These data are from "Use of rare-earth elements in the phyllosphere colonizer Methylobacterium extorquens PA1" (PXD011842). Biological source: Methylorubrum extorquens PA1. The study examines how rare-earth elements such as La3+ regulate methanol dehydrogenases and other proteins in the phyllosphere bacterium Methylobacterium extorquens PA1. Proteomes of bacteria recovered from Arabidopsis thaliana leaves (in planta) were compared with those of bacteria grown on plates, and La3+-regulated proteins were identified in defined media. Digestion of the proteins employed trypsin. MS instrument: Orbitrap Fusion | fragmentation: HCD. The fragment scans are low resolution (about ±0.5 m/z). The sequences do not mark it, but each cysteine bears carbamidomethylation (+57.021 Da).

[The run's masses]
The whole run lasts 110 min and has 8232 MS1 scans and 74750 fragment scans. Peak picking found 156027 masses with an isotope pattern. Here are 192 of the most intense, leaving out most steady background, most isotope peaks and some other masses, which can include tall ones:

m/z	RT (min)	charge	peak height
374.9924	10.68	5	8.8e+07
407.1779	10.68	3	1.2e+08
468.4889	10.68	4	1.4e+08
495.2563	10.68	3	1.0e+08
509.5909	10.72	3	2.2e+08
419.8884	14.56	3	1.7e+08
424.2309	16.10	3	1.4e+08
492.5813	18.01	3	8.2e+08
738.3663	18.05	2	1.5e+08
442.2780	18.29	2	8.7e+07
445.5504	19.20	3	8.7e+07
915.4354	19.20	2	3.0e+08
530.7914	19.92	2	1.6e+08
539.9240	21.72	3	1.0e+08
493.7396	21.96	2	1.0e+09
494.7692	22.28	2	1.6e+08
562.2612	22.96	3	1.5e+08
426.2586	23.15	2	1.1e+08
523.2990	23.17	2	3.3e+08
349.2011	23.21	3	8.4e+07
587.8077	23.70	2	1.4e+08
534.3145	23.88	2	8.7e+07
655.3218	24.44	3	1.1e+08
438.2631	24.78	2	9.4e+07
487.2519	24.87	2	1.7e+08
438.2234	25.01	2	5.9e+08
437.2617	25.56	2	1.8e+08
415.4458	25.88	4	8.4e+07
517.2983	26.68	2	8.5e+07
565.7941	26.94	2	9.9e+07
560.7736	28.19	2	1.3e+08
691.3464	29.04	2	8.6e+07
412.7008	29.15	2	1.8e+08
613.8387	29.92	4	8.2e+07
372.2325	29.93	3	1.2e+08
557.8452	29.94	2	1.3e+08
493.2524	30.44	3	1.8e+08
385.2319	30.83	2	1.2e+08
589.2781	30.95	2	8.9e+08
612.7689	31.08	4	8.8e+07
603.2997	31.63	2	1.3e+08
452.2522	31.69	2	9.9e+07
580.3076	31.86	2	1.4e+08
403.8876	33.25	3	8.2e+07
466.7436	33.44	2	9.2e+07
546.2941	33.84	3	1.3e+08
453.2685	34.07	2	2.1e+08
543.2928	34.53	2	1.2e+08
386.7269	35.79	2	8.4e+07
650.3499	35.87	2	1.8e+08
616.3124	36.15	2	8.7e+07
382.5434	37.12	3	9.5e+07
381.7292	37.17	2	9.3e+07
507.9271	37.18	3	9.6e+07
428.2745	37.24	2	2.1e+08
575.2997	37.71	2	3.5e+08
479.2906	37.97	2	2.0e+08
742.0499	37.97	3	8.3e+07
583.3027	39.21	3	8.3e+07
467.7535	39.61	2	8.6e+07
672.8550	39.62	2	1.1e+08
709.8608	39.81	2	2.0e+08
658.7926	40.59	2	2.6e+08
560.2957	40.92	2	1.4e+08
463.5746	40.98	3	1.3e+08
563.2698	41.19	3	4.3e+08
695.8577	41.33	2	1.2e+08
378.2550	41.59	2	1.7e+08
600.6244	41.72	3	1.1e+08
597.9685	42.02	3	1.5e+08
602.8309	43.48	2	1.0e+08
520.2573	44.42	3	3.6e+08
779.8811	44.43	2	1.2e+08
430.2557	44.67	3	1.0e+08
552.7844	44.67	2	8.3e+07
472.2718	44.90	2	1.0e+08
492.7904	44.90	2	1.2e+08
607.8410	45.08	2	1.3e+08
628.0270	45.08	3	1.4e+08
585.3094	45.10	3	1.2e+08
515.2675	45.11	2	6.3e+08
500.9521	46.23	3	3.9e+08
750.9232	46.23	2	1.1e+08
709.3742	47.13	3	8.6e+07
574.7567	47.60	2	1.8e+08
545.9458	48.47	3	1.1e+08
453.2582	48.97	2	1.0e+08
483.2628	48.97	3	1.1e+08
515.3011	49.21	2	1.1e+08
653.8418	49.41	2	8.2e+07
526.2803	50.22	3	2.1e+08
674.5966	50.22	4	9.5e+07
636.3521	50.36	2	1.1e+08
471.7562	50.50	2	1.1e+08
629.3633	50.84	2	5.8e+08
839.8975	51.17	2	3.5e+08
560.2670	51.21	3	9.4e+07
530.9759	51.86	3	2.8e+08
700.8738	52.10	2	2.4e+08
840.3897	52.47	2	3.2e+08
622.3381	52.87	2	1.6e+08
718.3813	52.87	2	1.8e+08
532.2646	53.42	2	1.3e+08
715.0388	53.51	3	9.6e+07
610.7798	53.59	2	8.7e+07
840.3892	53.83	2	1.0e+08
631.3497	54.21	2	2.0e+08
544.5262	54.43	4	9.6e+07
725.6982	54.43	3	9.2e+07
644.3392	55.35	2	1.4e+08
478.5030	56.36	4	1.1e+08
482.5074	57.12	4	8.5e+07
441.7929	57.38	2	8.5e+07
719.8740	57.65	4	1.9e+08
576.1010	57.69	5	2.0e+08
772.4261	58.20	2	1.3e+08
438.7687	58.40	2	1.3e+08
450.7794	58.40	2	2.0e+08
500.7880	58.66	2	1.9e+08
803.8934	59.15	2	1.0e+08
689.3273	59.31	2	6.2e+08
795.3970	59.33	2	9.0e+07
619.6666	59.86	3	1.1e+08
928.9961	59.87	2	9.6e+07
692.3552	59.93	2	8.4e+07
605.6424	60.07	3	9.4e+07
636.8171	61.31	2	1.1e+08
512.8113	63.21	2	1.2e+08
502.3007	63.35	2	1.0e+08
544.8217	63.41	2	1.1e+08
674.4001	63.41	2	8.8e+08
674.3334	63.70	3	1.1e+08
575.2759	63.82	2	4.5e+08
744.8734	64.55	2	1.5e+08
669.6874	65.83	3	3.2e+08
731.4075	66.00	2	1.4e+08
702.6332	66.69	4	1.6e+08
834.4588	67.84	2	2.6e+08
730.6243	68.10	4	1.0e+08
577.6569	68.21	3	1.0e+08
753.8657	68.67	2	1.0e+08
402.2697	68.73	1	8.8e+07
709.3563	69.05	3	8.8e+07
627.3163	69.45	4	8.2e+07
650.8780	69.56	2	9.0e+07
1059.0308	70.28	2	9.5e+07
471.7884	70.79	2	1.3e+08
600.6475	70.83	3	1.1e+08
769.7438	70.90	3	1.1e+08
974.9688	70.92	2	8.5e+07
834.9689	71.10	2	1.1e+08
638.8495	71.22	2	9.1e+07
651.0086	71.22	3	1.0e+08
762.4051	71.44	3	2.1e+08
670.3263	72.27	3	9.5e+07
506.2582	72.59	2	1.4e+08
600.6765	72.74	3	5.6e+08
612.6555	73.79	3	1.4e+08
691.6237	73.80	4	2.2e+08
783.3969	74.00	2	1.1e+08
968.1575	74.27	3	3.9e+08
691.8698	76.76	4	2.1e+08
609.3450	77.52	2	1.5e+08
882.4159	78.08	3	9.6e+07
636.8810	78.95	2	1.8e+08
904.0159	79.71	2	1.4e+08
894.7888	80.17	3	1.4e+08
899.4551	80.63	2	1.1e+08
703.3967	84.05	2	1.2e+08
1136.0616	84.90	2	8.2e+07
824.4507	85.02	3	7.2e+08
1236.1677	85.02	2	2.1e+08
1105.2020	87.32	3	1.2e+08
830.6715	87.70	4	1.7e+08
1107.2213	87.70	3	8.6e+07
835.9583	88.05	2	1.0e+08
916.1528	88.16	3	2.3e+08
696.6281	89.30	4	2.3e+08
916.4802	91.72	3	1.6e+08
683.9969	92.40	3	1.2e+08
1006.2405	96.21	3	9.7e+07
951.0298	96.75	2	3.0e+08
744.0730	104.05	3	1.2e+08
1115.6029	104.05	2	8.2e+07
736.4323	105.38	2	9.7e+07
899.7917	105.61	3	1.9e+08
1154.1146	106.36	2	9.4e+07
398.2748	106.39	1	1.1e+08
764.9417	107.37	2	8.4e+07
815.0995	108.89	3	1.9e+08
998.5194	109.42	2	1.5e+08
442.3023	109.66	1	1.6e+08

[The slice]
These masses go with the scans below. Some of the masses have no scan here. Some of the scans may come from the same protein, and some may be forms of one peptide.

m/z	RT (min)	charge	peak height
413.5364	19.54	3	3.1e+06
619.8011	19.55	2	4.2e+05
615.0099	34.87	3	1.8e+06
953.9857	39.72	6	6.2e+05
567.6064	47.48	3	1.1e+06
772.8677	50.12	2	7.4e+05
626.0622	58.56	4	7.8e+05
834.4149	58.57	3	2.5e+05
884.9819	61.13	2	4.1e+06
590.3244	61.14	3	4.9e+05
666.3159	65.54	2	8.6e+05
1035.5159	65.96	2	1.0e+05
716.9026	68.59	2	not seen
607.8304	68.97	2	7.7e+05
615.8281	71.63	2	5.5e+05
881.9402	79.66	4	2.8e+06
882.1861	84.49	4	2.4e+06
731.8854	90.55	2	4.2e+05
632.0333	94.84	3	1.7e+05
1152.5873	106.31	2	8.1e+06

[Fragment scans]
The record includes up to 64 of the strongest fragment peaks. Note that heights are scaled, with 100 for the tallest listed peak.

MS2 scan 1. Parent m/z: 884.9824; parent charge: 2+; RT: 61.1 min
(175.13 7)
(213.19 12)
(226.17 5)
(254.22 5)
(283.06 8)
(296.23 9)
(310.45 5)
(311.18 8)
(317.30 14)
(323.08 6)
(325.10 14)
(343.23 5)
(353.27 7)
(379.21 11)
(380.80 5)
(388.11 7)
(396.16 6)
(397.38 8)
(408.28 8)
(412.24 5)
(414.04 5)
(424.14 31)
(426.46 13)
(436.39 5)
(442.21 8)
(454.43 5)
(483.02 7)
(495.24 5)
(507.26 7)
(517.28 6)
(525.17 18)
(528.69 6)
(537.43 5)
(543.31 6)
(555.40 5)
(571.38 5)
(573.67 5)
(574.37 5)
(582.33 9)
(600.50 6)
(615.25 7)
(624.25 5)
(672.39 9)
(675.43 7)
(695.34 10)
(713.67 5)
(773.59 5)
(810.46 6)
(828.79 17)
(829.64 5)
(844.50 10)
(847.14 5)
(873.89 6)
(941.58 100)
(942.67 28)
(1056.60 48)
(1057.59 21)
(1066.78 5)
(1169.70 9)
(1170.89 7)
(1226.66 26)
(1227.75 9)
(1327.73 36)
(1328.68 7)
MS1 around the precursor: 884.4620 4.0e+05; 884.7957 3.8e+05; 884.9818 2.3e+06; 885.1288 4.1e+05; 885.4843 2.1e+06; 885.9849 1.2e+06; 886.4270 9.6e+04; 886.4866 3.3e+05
Fragment assignments: [(175.13, "y1"), (317.30, "y3"), (325.10, "b4-H2O"), (343.23, "b4"), (442.21, "b5"), (543.31, "b6"), (582.33, "b7-H2O"), (600.50, "b7"), (615.25, "y6"), (672.39, "y7"), (695.34, "b8-H2O"), (773.59, "y8"), (810.46, "b9-H2O"), (828.79, "y18++"), (844.50, "y9"), (941.58, "y10"), (942.67, "y10 M+1"), (1056.60, "y11"), (1057.59, "y11 M+1"), (1169.70, "y12"), (1170.89, "y12 M+1"), (1226.66, "y13"), (1227.75, "y13 M+1"), (1327.73, "y14"), (1328.68, "y14 M+1")]
What it could be: {"LGATVTGLDPATGNIAAAR": "99%"}

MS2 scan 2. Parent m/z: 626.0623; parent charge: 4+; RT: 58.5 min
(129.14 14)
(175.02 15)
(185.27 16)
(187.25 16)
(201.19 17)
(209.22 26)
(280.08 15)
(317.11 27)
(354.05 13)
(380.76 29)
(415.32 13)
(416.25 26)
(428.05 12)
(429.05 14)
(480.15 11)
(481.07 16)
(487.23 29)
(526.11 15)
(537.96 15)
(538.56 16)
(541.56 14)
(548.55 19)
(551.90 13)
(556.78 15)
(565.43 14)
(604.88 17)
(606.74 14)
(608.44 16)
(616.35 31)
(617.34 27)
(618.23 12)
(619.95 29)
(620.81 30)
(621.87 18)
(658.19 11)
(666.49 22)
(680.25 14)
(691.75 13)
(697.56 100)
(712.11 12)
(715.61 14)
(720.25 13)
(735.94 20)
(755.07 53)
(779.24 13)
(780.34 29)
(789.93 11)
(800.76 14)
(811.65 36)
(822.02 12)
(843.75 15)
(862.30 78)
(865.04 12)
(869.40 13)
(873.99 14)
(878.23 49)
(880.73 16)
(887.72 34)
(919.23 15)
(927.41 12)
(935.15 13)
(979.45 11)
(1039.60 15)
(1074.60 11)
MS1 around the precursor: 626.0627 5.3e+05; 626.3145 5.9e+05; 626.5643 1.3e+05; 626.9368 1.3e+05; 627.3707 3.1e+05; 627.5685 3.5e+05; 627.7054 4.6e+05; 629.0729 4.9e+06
Fragment assignments: [(175.02, "y1"), (209.22, "b2"), (280.08, "b3"), (317.11, "y3"), (416.25, "y4"), (480.15, "b5"), (487.23, "y5"), (537.96, "y10++"), (541.56, "y14+++"), (616.35, "y6"), (666.49, "b7 or b18-H2O+++"), (697.56, "y12++"), (755.07, "y13++"), (779.24, "b8"), (811.65, "y14++"), (862.30, "y15++"), (878.23, "b16-H2O++"), (1074.60, "y10")]
What it could be: {"AHAEAEGLTIDYRDETIEAVAAR": "99%"}

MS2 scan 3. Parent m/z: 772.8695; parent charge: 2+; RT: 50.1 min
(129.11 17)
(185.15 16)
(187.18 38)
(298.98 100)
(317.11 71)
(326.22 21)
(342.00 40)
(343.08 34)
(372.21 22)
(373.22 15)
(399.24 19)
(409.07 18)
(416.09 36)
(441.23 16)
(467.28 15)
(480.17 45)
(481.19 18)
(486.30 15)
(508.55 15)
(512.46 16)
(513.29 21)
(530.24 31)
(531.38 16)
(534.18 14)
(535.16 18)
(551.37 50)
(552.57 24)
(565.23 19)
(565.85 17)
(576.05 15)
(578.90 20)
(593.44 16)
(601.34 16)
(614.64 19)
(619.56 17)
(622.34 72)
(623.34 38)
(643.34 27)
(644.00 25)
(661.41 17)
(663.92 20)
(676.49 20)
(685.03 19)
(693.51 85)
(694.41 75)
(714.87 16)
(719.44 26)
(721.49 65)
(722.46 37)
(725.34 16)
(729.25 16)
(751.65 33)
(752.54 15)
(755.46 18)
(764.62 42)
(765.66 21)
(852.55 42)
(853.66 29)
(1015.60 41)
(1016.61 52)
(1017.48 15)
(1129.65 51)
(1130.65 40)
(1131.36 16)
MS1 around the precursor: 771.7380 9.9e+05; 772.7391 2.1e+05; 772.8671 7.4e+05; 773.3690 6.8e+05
Fragment assignments: [(187.18, "y2"), (317.11, "b3"), (326.22, "y3-NH3"), (416.09, "b4"), (508.55, "y9++"), (513.29, "b5-NH3"), (530.24, "b5"), (551.37, "y5"), (552.57, "y5 M+1"), (622.34, "y6"), (623.34, "y6 M+1"), (643.34, "y12++"), (721.49, "y7"), (722.46, "y7 M+1"), (852.55, "y8"), (853.66, "y8 M+1"), (1015.60, "y9"), (1129.65, "y10"), (1130.65, "y10 M+1")]
What it could be: {"(+43.01)-DTGVNYMVAAHRPA": "60%"}

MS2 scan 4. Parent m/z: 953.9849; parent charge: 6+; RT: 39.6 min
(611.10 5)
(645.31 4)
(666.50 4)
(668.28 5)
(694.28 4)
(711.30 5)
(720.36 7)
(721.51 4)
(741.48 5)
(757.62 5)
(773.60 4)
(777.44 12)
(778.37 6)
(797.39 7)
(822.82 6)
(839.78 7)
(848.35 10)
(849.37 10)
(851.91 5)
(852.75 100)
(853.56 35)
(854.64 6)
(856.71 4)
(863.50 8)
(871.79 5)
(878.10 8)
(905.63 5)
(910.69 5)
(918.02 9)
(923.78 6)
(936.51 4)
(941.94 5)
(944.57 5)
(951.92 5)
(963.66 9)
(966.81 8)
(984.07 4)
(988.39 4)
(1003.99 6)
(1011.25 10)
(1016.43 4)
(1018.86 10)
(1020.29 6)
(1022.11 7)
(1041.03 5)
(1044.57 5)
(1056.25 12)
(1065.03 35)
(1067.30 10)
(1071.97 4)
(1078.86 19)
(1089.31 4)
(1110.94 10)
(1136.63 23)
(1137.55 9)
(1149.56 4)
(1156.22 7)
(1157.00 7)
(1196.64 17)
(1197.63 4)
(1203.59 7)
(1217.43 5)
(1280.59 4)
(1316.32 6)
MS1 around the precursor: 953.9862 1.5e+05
Fragment assignments: -
What it could be: unassigned

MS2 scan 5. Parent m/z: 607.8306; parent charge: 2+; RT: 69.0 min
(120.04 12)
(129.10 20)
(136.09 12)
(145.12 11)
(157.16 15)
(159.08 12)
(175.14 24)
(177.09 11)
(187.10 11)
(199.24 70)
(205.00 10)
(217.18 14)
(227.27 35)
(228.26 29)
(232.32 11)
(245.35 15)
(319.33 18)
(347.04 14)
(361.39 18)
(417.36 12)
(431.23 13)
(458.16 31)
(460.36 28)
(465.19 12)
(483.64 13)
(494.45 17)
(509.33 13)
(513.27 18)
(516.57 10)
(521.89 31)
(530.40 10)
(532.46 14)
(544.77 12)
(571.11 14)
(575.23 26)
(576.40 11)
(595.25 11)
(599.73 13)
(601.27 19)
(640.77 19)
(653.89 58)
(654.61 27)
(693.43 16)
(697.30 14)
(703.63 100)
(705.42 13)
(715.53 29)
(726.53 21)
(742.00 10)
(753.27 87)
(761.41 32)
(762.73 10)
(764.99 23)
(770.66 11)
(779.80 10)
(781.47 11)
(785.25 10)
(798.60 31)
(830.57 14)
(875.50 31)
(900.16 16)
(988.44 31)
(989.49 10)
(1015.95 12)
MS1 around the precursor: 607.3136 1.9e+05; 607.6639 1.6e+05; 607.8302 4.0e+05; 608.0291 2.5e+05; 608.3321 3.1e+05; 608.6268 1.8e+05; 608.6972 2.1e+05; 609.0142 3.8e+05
Fragment assignments: [(157.16, "y1-H2O"), (159.08, "immonium W"), (175.14, "y1"), (199.24, "a2"), (227.27, "b2"), (232.32, "y2"), (361.39, "y3"), (460.36, "y4"), (575.23, "y5"), (576.40, "y5 M+1"), (761.41, "y6"), (875.50, "y7"), (988.44, "y8"), (989.49, "y8 M+1")]
What it could be: {"IILNWDVEGR": "99%"}

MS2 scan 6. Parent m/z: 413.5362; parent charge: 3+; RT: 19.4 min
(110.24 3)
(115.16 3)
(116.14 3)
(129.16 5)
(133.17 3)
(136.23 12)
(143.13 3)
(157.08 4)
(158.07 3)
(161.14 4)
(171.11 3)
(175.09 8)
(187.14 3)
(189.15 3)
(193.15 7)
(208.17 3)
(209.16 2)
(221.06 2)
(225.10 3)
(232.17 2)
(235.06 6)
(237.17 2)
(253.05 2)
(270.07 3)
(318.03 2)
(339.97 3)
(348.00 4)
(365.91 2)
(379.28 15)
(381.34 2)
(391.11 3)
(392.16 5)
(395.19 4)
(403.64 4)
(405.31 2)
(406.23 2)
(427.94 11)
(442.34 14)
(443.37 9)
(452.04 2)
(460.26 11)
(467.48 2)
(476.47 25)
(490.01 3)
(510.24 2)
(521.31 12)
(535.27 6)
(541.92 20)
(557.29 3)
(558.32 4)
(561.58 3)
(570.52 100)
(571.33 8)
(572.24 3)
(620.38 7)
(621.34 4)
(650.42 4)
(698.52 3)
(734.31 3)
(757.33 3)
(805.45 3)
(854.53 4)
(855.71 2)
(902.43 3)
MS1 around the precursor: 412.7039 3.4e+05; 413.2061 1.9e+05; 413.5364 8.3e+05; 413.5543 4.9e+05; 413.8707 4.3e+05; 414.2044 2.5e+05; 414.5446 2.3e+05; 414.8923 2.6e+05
Fragment assignments: [(129.16, "a2"), (136.23, "immonium Y"), (175.09, "y1"), (406.23, "y3"), (460.26, "y7++"), (535.27, "y4"), (541.92, "y8++"), (570.52, "y9++")]
What it could be: {"VGYIRDEACR": "99%"}

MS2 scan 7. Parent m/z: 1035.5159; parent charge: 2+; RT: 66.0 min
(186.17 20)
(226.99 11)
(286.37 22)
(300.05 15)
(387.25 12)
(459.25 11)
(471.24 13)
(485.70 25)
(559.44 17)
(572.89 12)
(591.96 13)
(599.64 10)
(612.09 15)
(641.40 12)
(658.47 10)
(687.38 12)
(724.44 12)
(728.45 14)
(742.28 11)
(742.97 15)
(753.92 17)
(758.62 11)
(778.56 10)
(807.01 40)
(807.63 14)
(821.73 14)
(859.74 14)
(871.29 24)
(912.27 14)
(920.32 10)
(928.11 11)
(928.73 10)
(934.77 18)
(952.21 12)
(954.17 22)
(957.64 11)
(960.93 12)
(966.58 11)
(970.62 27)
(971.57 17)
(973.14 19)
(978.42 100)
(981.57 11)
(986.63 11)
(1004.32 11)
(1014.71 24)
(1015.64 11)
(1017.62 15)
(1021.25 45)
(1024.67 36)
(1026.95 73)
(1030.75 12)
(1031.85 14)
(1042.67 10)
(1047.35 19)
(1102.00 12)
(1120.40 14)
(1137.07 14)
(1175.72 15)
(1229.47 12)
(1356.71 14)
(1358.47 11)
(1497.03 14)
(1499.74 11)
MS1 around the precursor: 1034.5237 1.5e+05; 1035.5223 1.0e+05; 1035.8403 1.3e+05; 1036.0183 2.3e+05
Fragment assignments: [(286.37, "b3"), (471.24, "y4-NH3"), (559.44, "y5"), (641.40, "y6-NH3"), (658.47, "y6"), (807.01, "y14++"), (970.62, "y9"), (971.57, "y9 M+1"), (978.42, "y18++"), (1026.95, "p-H2O++")]
What it could be: {"DAVGDVWIEDGRVVAPSER": "90%"}

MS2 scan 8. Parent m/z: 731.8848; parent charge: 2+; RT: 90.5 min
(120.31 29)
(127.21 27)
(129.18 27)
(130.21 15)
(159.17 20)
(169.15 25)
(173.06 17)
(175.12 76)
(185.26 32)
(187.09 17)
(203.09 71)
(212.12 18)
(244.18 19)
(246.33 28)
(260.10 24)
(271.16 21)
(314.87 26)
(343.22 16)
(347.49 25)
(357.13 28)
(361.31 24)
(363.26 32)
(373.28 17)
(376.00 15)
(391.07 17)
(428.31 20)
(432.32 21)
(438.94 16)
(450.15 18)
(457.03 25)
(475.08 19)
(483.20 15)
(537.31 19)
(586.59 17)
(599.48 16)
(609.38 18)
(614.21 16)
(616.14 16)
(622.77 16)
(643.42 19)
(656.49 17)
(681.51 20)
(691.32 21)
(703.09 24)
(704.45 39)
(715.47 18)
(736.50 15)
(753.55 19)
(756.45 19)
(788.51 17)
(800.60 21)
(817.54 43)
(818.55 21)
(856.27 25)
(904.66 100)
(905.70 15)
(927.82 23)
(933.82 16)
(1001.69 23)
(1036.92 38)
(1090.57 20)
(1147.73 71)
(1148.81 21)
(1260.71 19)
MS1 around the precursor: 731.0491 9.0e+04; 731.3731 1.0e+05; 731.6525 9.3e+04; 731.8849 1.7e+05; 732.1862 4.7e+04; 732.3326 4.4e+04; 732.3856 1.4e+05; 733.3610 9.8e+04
Fragment assignments: [(129.18, "y1-H2O"), (159.17, "immonium W"), (175.12, "a2"), (185.26, "b2-H2O"), (203.09, "b2"), (260.10, "y2"), (347.49, "y3"), (373.28, "b4"), (704.45, "y6"), (800.60, "y7-NH3"), (817.54, "y7"), (818.55, "y7 M+1"), (904.66, "y8"), (905.70, "y8 M+1"), (1090.57, "y9"), (1147.73, "y10"), (1148.81, "y10 M+1"), (1260.71, "y11")]
What it could be: {"AMLGWSIDELSLK": "99%"}

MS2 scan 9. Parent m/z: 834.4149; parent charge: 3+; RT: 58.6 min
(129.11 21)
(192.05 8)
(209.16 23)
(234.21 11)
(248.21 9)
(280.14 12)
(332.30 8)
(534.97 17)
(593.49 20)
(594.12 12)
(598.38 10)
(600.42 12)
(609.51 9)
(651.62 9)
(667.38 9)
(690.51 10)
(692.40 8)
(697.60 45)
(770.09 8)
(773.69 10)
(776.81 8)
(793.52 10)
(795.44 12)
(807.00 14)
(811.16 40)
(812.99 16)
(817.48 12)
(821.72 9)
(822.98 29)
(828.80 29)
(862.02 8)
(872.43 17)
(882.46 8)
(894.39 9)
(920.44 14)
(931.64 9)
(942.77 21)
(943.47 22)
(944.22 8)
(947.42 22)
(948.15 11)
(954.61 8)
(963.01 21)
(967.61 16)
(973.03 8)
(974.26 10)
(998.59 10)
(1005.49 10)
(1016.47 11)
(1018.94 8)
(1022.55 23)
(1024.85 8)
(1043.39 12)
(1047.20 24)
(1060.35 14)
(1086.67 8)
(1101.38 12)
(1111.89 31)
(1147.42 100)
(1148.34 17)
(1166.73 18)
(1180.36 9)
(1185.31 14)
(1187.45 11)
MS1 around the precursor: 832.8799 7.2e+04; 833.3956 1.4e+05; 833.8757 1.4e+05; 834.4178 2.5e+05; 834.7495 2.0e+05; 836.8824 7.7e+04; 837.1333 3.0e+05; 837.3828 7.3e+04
The same neutral mass as scan 2, at another charge and at about the same time. Shared peaks include scan 2's b2, b3, y12++ and y15++.
Fragment assignments: [(209.16, "b2"), (280.14, "b3"), (598.38, "y6-H2O"), (697.60, "y12++"), (811.16, "y22+++ or y14++"), (828.80, "p-H2O+++"), (862.02, "y15++"), (943.47, "b17++"), (947.42, "y17++"), (1043.39, "b19++"), (1047.20, "y19++"), (1111.89, "y20++"), (1147.42, "y21++")]
What it could be: {"AHAEAEGLTIDYRDETIEAVAAR": "90%"}

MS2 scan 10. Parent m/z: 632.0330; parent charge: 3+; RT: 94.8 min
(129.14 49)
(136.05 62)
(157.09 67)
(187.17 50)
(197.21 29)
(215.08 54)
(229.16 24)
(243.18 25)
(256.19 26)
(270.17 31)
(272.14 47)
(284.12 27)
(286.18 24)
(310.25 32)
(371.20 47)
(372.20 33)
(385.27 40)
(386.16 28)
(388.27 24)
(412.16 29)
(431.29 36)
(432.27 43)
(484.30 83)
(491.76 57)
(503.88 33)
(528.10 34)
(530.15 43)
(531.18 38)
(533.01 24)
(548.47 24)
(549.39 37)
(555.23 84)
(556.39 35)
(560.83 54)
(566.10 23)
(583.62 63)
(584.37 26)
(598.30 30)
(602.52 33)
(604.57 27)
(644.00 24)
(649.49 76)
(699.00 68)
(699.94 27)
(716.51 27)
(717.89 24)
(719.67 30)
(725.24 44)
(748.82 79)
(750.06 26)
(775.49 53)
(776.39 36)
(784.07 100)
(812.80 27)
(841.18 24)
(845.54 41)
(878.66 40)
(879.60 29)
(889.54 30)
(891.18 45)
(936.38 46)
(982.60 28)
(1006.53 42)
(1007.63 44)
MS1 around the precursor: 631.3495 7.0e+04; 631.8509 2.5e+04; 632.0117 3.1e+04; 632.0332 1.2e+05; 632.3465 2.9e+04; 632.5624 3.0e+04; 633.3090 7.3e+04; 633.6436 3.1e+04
Fragment assignments: [(129.14, "y1-H2O"), (187.17, "a2"), (197.21, "b2-H2O"), (215.08, "b2"), (229.16, "y2-NH3"), (431.29, "y4"), (491.76, "y9++"), (548.47, "y10++"), (560.83, "y16+++"), (649.49, "y12++"), (699.00, "y13++"), (716.51, "y7"), (748.82, "y14++"), (784.07, "y15++"), (845.54, "y8"), (891.18, "y17++"), (982.60, "y9")]
What it could be: {"LTLAVVMALHELATNAVK": "99%"}

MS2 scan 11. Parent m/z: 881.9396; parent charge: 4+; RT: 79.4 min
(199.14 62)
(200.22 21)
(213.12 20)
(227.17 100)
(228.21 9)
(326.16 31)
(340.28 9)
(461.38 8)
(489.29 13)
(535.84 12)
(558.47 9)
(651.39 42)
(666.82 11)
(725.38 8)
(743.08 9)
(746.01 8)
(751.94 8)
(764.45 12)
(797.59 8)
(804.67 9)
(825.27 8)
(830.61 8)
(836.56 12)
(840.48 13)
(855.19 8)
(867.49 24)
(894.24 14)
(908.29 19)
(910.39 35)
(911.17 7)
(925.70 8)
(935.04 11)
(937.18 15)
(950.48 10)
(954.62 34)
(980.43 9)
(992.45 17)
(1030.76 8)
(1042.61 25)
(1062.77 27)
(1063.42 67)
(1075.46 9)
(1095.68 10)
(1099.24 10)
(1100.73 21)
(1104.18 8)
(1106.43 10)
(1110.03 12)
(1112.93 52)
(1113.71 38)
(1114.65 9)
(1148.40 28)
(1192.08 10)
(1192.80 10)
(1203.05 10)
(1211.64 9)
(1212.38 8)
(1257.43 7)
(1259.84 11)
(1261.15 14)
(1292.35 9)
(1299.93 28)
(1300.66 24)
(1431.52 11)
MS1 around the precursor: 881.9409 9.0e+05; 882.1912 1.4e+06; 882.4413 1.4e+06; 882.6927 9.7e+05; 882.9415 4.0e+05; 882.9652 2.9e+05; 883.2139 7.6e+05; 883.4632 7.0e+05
Fragment assignments: [(199.14, "a2"), (227.17, "b2"), (326.16, "y6++"), (340.28, "b3"), (651.39, "y6"), (764.45, "y7"), (910.39, "y18++"), (950.48, "y8"), (1062.77, "y31+++"), (1112.93, "y22++"), (1148.40, "y23++"), (1299.93, "y26++")]
What it could be: {"LLLPDLYVSESAPNGHPFAHAGGSGSWIGANYAR": "90%"}

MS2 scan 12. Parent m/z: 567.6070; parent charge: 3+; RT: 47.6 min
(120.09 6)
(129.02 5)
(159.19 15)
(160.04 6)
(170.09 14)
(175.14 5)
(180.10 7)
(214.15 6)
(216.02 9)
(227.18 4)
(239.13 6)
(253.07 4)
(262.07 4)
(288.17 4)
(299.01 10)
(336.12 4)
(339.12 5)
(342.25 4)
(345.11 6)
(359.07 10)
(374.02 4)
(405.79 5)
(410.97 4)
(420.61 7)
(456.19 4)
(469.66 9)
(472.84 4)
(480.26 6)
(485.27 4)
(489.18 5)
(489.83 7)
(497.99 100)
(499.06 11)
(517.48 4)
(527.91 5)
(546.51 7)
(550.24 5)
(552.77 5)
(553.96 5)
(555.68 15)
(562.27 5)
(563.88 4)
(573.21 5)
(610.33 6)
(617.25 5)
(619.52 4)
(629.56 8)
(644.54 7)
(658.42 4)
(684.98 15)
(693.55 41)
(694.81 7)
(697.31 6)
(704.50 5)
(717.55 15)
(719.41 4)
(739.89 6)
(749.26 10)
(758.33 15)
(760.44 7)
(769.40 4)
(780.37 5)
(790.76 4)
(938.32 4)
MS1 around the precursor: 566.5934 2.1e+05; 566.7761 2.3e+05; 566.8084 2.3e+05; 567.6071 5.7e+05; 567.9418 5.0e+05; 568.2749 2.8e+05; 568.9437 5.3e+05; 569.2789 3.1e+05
Fragment assignments: [(120.09, "immonium F"), (159.19, "immonium W"), (175.14, "y1"), (262.07, "y2"), (288.17, "a2"), (359.07, "y3"), (469.66, "y8++"), (497.99, "y9++"), (555.68, "y10++"), (693.55, "y12++"), (749.26, "y13-H2O++ or y13-NH3++"), (758.33, "y13++")]
What it could be: {"WEEFDGPPVERPSR": "99%"}

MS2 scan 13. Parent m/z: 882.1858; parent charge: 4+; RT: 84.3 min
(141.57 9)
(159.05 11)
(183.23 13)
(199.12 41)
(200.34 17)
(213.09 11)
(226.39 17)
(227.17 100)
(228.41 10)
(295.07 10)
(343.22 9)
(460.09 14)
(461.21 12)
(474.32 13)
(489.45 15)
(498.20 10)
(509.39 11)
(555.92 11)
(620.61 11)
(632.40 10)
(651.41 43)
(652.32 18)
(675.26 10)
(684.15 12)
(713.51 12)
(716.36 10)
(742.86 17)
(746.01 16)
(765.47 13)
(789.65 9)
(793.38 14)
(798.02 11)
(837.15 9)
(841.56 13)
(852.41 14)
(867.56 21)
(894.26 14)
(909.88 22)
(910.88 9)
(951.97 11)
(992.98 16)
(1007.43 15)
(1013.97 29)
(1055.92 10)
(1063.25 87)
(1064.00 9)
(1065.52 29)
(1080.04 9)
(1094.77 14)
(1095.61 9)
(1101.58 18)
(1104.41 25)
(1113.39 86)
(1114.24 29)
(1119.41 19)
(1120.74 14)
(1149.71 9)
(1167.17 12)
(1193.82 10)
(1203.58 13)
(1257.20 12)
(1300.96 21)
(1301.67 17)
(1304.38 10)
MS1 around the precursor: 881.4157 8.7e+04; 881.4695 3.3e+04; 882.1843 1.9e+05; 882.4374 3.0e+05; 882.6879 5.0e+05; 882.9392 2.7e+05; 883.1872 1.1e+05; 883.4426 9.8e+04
Against scan 11, the neutral mass is about 0.98 Da heavier. Shared peaks include scan 11's b2, y22++ and y31+++.
Fragment assignments: [(159.05, "immonium W"), (199.12, "a2"), (227.17, "b2"), (651.41, "b12++"), (765.47, "y7"), (1007.43, "y20++"), (1063.25, "y31+++"), (1080.04, "b20++"), (1113.39, "y22++"), (1301.67, "b12")]
What it could be: {"LLLPDLYVSESAPNGHPFAHAGGSGSWIGAN(+0.98)YAR": "60%", "LLLPDLYVSESAPN(+0.98)GHPFAHAGGSGSWIGANYAR": "15%"}
The fragments leave the site open.

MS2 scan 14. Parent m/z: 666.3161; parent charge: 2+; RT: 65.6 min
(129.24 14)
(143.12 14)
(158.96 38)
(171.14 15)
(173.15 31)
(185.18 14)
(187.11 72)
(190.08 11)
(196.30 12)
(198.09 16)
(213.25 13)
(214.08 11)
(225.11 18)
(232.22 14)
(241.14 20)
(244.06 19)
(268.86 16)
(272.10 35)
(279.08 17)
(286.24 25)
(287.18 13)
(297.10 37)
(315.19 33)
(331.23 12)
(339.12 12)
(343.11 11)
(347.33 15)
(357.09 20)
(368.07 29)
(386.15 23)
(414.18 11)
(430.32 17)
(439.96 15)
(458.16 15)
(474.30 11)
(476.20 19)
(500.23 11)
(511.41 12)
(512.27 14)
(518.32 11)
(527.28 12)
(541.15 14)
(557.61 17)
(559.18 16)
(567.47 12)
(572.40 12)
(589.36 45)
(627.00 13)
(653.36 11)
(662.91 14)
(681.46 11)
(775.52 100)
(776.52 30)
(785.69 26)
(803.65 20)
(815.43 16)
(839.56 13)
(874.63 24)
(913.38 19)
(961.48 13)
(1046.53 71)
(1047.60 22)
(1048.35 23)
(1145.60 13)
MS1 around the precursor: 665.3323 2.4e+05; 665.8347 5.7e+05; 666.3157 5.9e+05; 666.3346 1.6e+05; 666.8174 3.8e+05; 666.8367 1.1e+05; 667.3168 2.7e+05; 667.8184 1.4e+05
Fragment assignments: [(187.11, "b2"), (232.22, "y2"), (286.24, "b3"), (315.19, "a4"), (343.11, "b4"), (347.33, "y3"), (430.32, "a5"), (458.16, "b5"), (476.20, "y4"), (572.40, "y5-NH3"), (589.36, "y5"), (775.52, "y6"), (776.52, "y6 M+1"), (874.63, "y7"), (1046.53, "y9"), (1047.60, "y9 M+1"), (1145.60, "y10")]
What it could be: {"DAVGDVWIEDGR": "99%"}

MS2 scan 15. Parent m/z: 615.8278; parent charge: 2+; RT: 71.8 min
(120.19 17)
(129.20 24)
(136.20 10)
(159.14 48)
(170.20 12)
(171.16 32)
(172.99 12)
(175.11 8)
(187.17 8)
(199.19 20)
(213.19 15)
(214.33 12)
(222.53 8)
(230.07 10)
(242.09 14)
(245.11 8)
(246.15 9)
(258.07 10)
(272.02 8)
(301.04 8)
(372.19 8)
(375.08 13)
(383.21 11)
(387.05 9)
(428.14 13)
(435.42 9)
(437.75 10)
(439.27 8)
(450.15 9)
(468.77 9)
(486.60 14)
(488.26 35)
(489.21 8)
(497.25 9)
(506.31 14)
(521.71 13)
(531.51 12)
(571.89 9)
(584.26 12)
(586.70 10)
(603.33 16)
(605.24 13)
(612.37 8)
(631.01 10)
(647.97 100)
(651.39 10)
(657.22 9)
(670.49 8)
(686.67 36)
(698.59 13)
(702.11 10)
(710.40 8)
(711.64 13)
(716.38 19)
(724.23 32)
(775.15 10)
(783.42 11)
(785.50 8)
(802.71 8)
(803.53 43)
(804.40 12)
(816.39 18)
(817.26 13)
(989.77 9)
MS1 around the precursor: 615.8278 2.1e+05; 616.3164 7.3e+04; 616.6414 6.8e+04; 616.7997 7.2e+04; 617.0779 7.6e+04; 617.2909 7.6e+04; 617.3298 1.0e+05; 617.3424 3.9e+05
Fragment assignments: [(159.14, "immonium W"), (171.16, "b2"), (175.11, "y1"), (242.09, "b3"), (375.08, "y3"), (428.14, "b4"), (488.26, "y4"), (489.21, "y4 M+1"), (497.25, "b5-H2O"), (603.33, "y5"), (716.38, "y6"), (785.50, "y7-H2O"), (803.53, "y7"), (804.40, "y7 M+1")]
What it could be: {"LGAWSLDLAER": "99%"}

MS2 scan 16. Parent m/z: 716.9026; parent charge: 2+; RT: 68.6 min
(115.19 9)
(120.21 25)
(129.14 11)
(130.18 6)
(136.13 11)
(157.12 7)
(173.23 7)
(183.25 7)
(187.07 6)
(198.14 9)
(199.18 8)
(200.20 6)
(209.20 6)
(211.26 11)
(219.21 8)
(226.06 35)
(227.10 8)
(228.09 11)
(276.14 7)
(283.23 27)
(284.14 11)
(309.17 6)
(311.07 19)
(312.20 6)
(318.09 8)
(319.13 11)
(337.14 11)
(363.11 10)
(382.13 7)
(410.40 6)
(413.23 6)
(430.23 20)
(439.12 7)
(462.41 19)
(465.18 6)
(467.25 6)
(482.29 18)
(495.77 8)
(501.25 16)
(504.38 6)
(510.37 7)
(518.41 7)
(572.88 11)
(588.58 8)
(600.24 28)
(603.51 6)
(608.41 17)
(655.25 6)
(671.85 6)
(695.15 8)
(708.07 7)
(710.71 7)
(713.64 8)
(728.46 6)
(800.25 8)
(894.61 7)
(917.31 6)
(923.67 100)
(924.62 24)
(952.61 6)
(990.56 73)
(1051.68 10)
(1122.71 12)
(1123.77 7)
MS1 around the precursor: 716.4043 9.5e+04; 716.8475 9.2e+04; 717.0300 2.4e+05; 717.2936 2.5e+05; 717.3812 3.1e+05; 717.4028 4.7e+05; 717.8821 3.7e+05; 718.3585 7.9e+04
Fragment assignments: [(136.13, "immonium Y"), (157.12, "y1-H2O"), (276.14, "y2"), (283.23, "a2"), (311.07, "b2"), (382.13, "b3"), (413.23, "y4-NH3"), (430.23, "y4"), (439.12, "b4"), (462.41, "y9++"), (482.29, "a5"), (501.25, "y5"), (510.37, "b5"), (600.24, "y6"), (708.07, "p-H2O++"), (713.64, "y7"), (923.67, "y9"), (924.62, "y9 M+1"), (1051.68, "y11"), (1122.71, "y12"), (1123.77, "y12 M+1")]
What it could be: {"FYAGAPLIVAPGTR": "99%"}

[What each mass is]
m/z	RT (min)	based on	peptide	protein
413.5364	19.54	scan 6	VGYIRDEACR	ubiG
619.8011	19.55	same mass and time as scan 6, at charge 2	VGYIRDEACR	ubiG
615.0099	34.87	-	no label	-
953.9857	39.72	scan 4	no label	-
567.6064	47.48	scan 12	WEEFDGPPVERPSR	Blue-light-activated histidine kinase (A0AAX3WK05)
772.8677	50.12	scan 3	(+43.01)-DTGVNYMVAAHRPA (uncertain)	ubiG, if the peptide is right
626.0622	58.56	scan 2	AHAEAEGLTIDYRDETIEAVAAR	ubiG
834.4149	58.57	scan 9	AHAEAEGLTIDYRDETIEAVAAR	ubiG
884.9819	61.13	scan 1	LGATVTGLDPATGNIAAAR	ubiG
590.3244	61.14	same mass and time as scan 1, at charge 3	LGATVTGLDPATGNIAAAR	ubiG
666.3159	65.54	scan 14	DAVGDVWIEDGR	Formylmethanofuran dehydrogenase subunit A (A0ABF7PFH0)
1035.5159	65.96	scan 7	DAVGDVWIEDGRVVAPSER	Formylmethanofuran dehydrogenase subunit A (A0ABF7PFH0)
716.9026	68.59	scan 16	FYAGAPLIVAPGTR	GAF domain-containing protein (A0AAX3WMH9)
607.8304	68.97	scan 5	IILNWDVEGR	Blue-light-activated histidine kinase (A0AAX3WK05)
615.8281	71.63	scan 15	LGAWSLDLAER	Blue-light-activated histidine kinase (A0AAX3WK05)
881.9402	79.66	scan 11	LLLPDLYVSESAPNGHPFAHAGGSGSWIGANYAR	Formylmethanofuran dehydrogenase subunit A (A0ABF7PFH0)
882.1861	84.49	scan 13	LLLPDLYVSESAPNGHPFAHAGGSGSWIGAN(+0.98)YAR (uncertain)	Formylmethanofuran dehydrogenase subunit A (A0ABF7PFH0), if the peptide is right
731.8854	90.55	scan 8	AMLGWSIDELSLK	GAF domain-containing protein (A0AAX3WMH9)
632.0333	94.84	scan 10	LTLAVVMALHELATNAVK	Blue-light-activated histidine kinase (A0AAX3WK05)
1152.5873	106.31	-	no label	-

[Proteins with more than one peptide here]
- Scans 1, 2, 6 and 9: 3 peptides of Ubiquinone biosynthesis O-methyltransferase (ubiG, A0A2N9AWW0, Methylorubrum extorquens). These scans cover residues 39-48 and 82-123 of its 245 residues. Scan 3 may belong here too.
- Scans 5, 10, 12 and 15: 4 peptides of Blue-light-activated histidine kinase (KEC54_04370, A0AAX3WK05, Methylorubrum extorquens). These scans cover residues 180-190, 386-403, 414-423 and 432-445 of its 488 residues.
- Scans 7, 11 and 14: 3 peptides of Formylmethanofuran dehydrogenase subunit A (Mext_1826, A0ABF7PFH0, Methylorubrum extorquens). These scans cover residues 18-36 and 70-103 of its 548 residues. Scan 13 may belong here too.
- Scans 8 and 16: 2 peptides of GAF domain-containing protein (KEC54_21605, A0AAX3WMH9, Methylorubrum extorquens). These scans cover residues 109-122 and 194-206 of its 267 residues.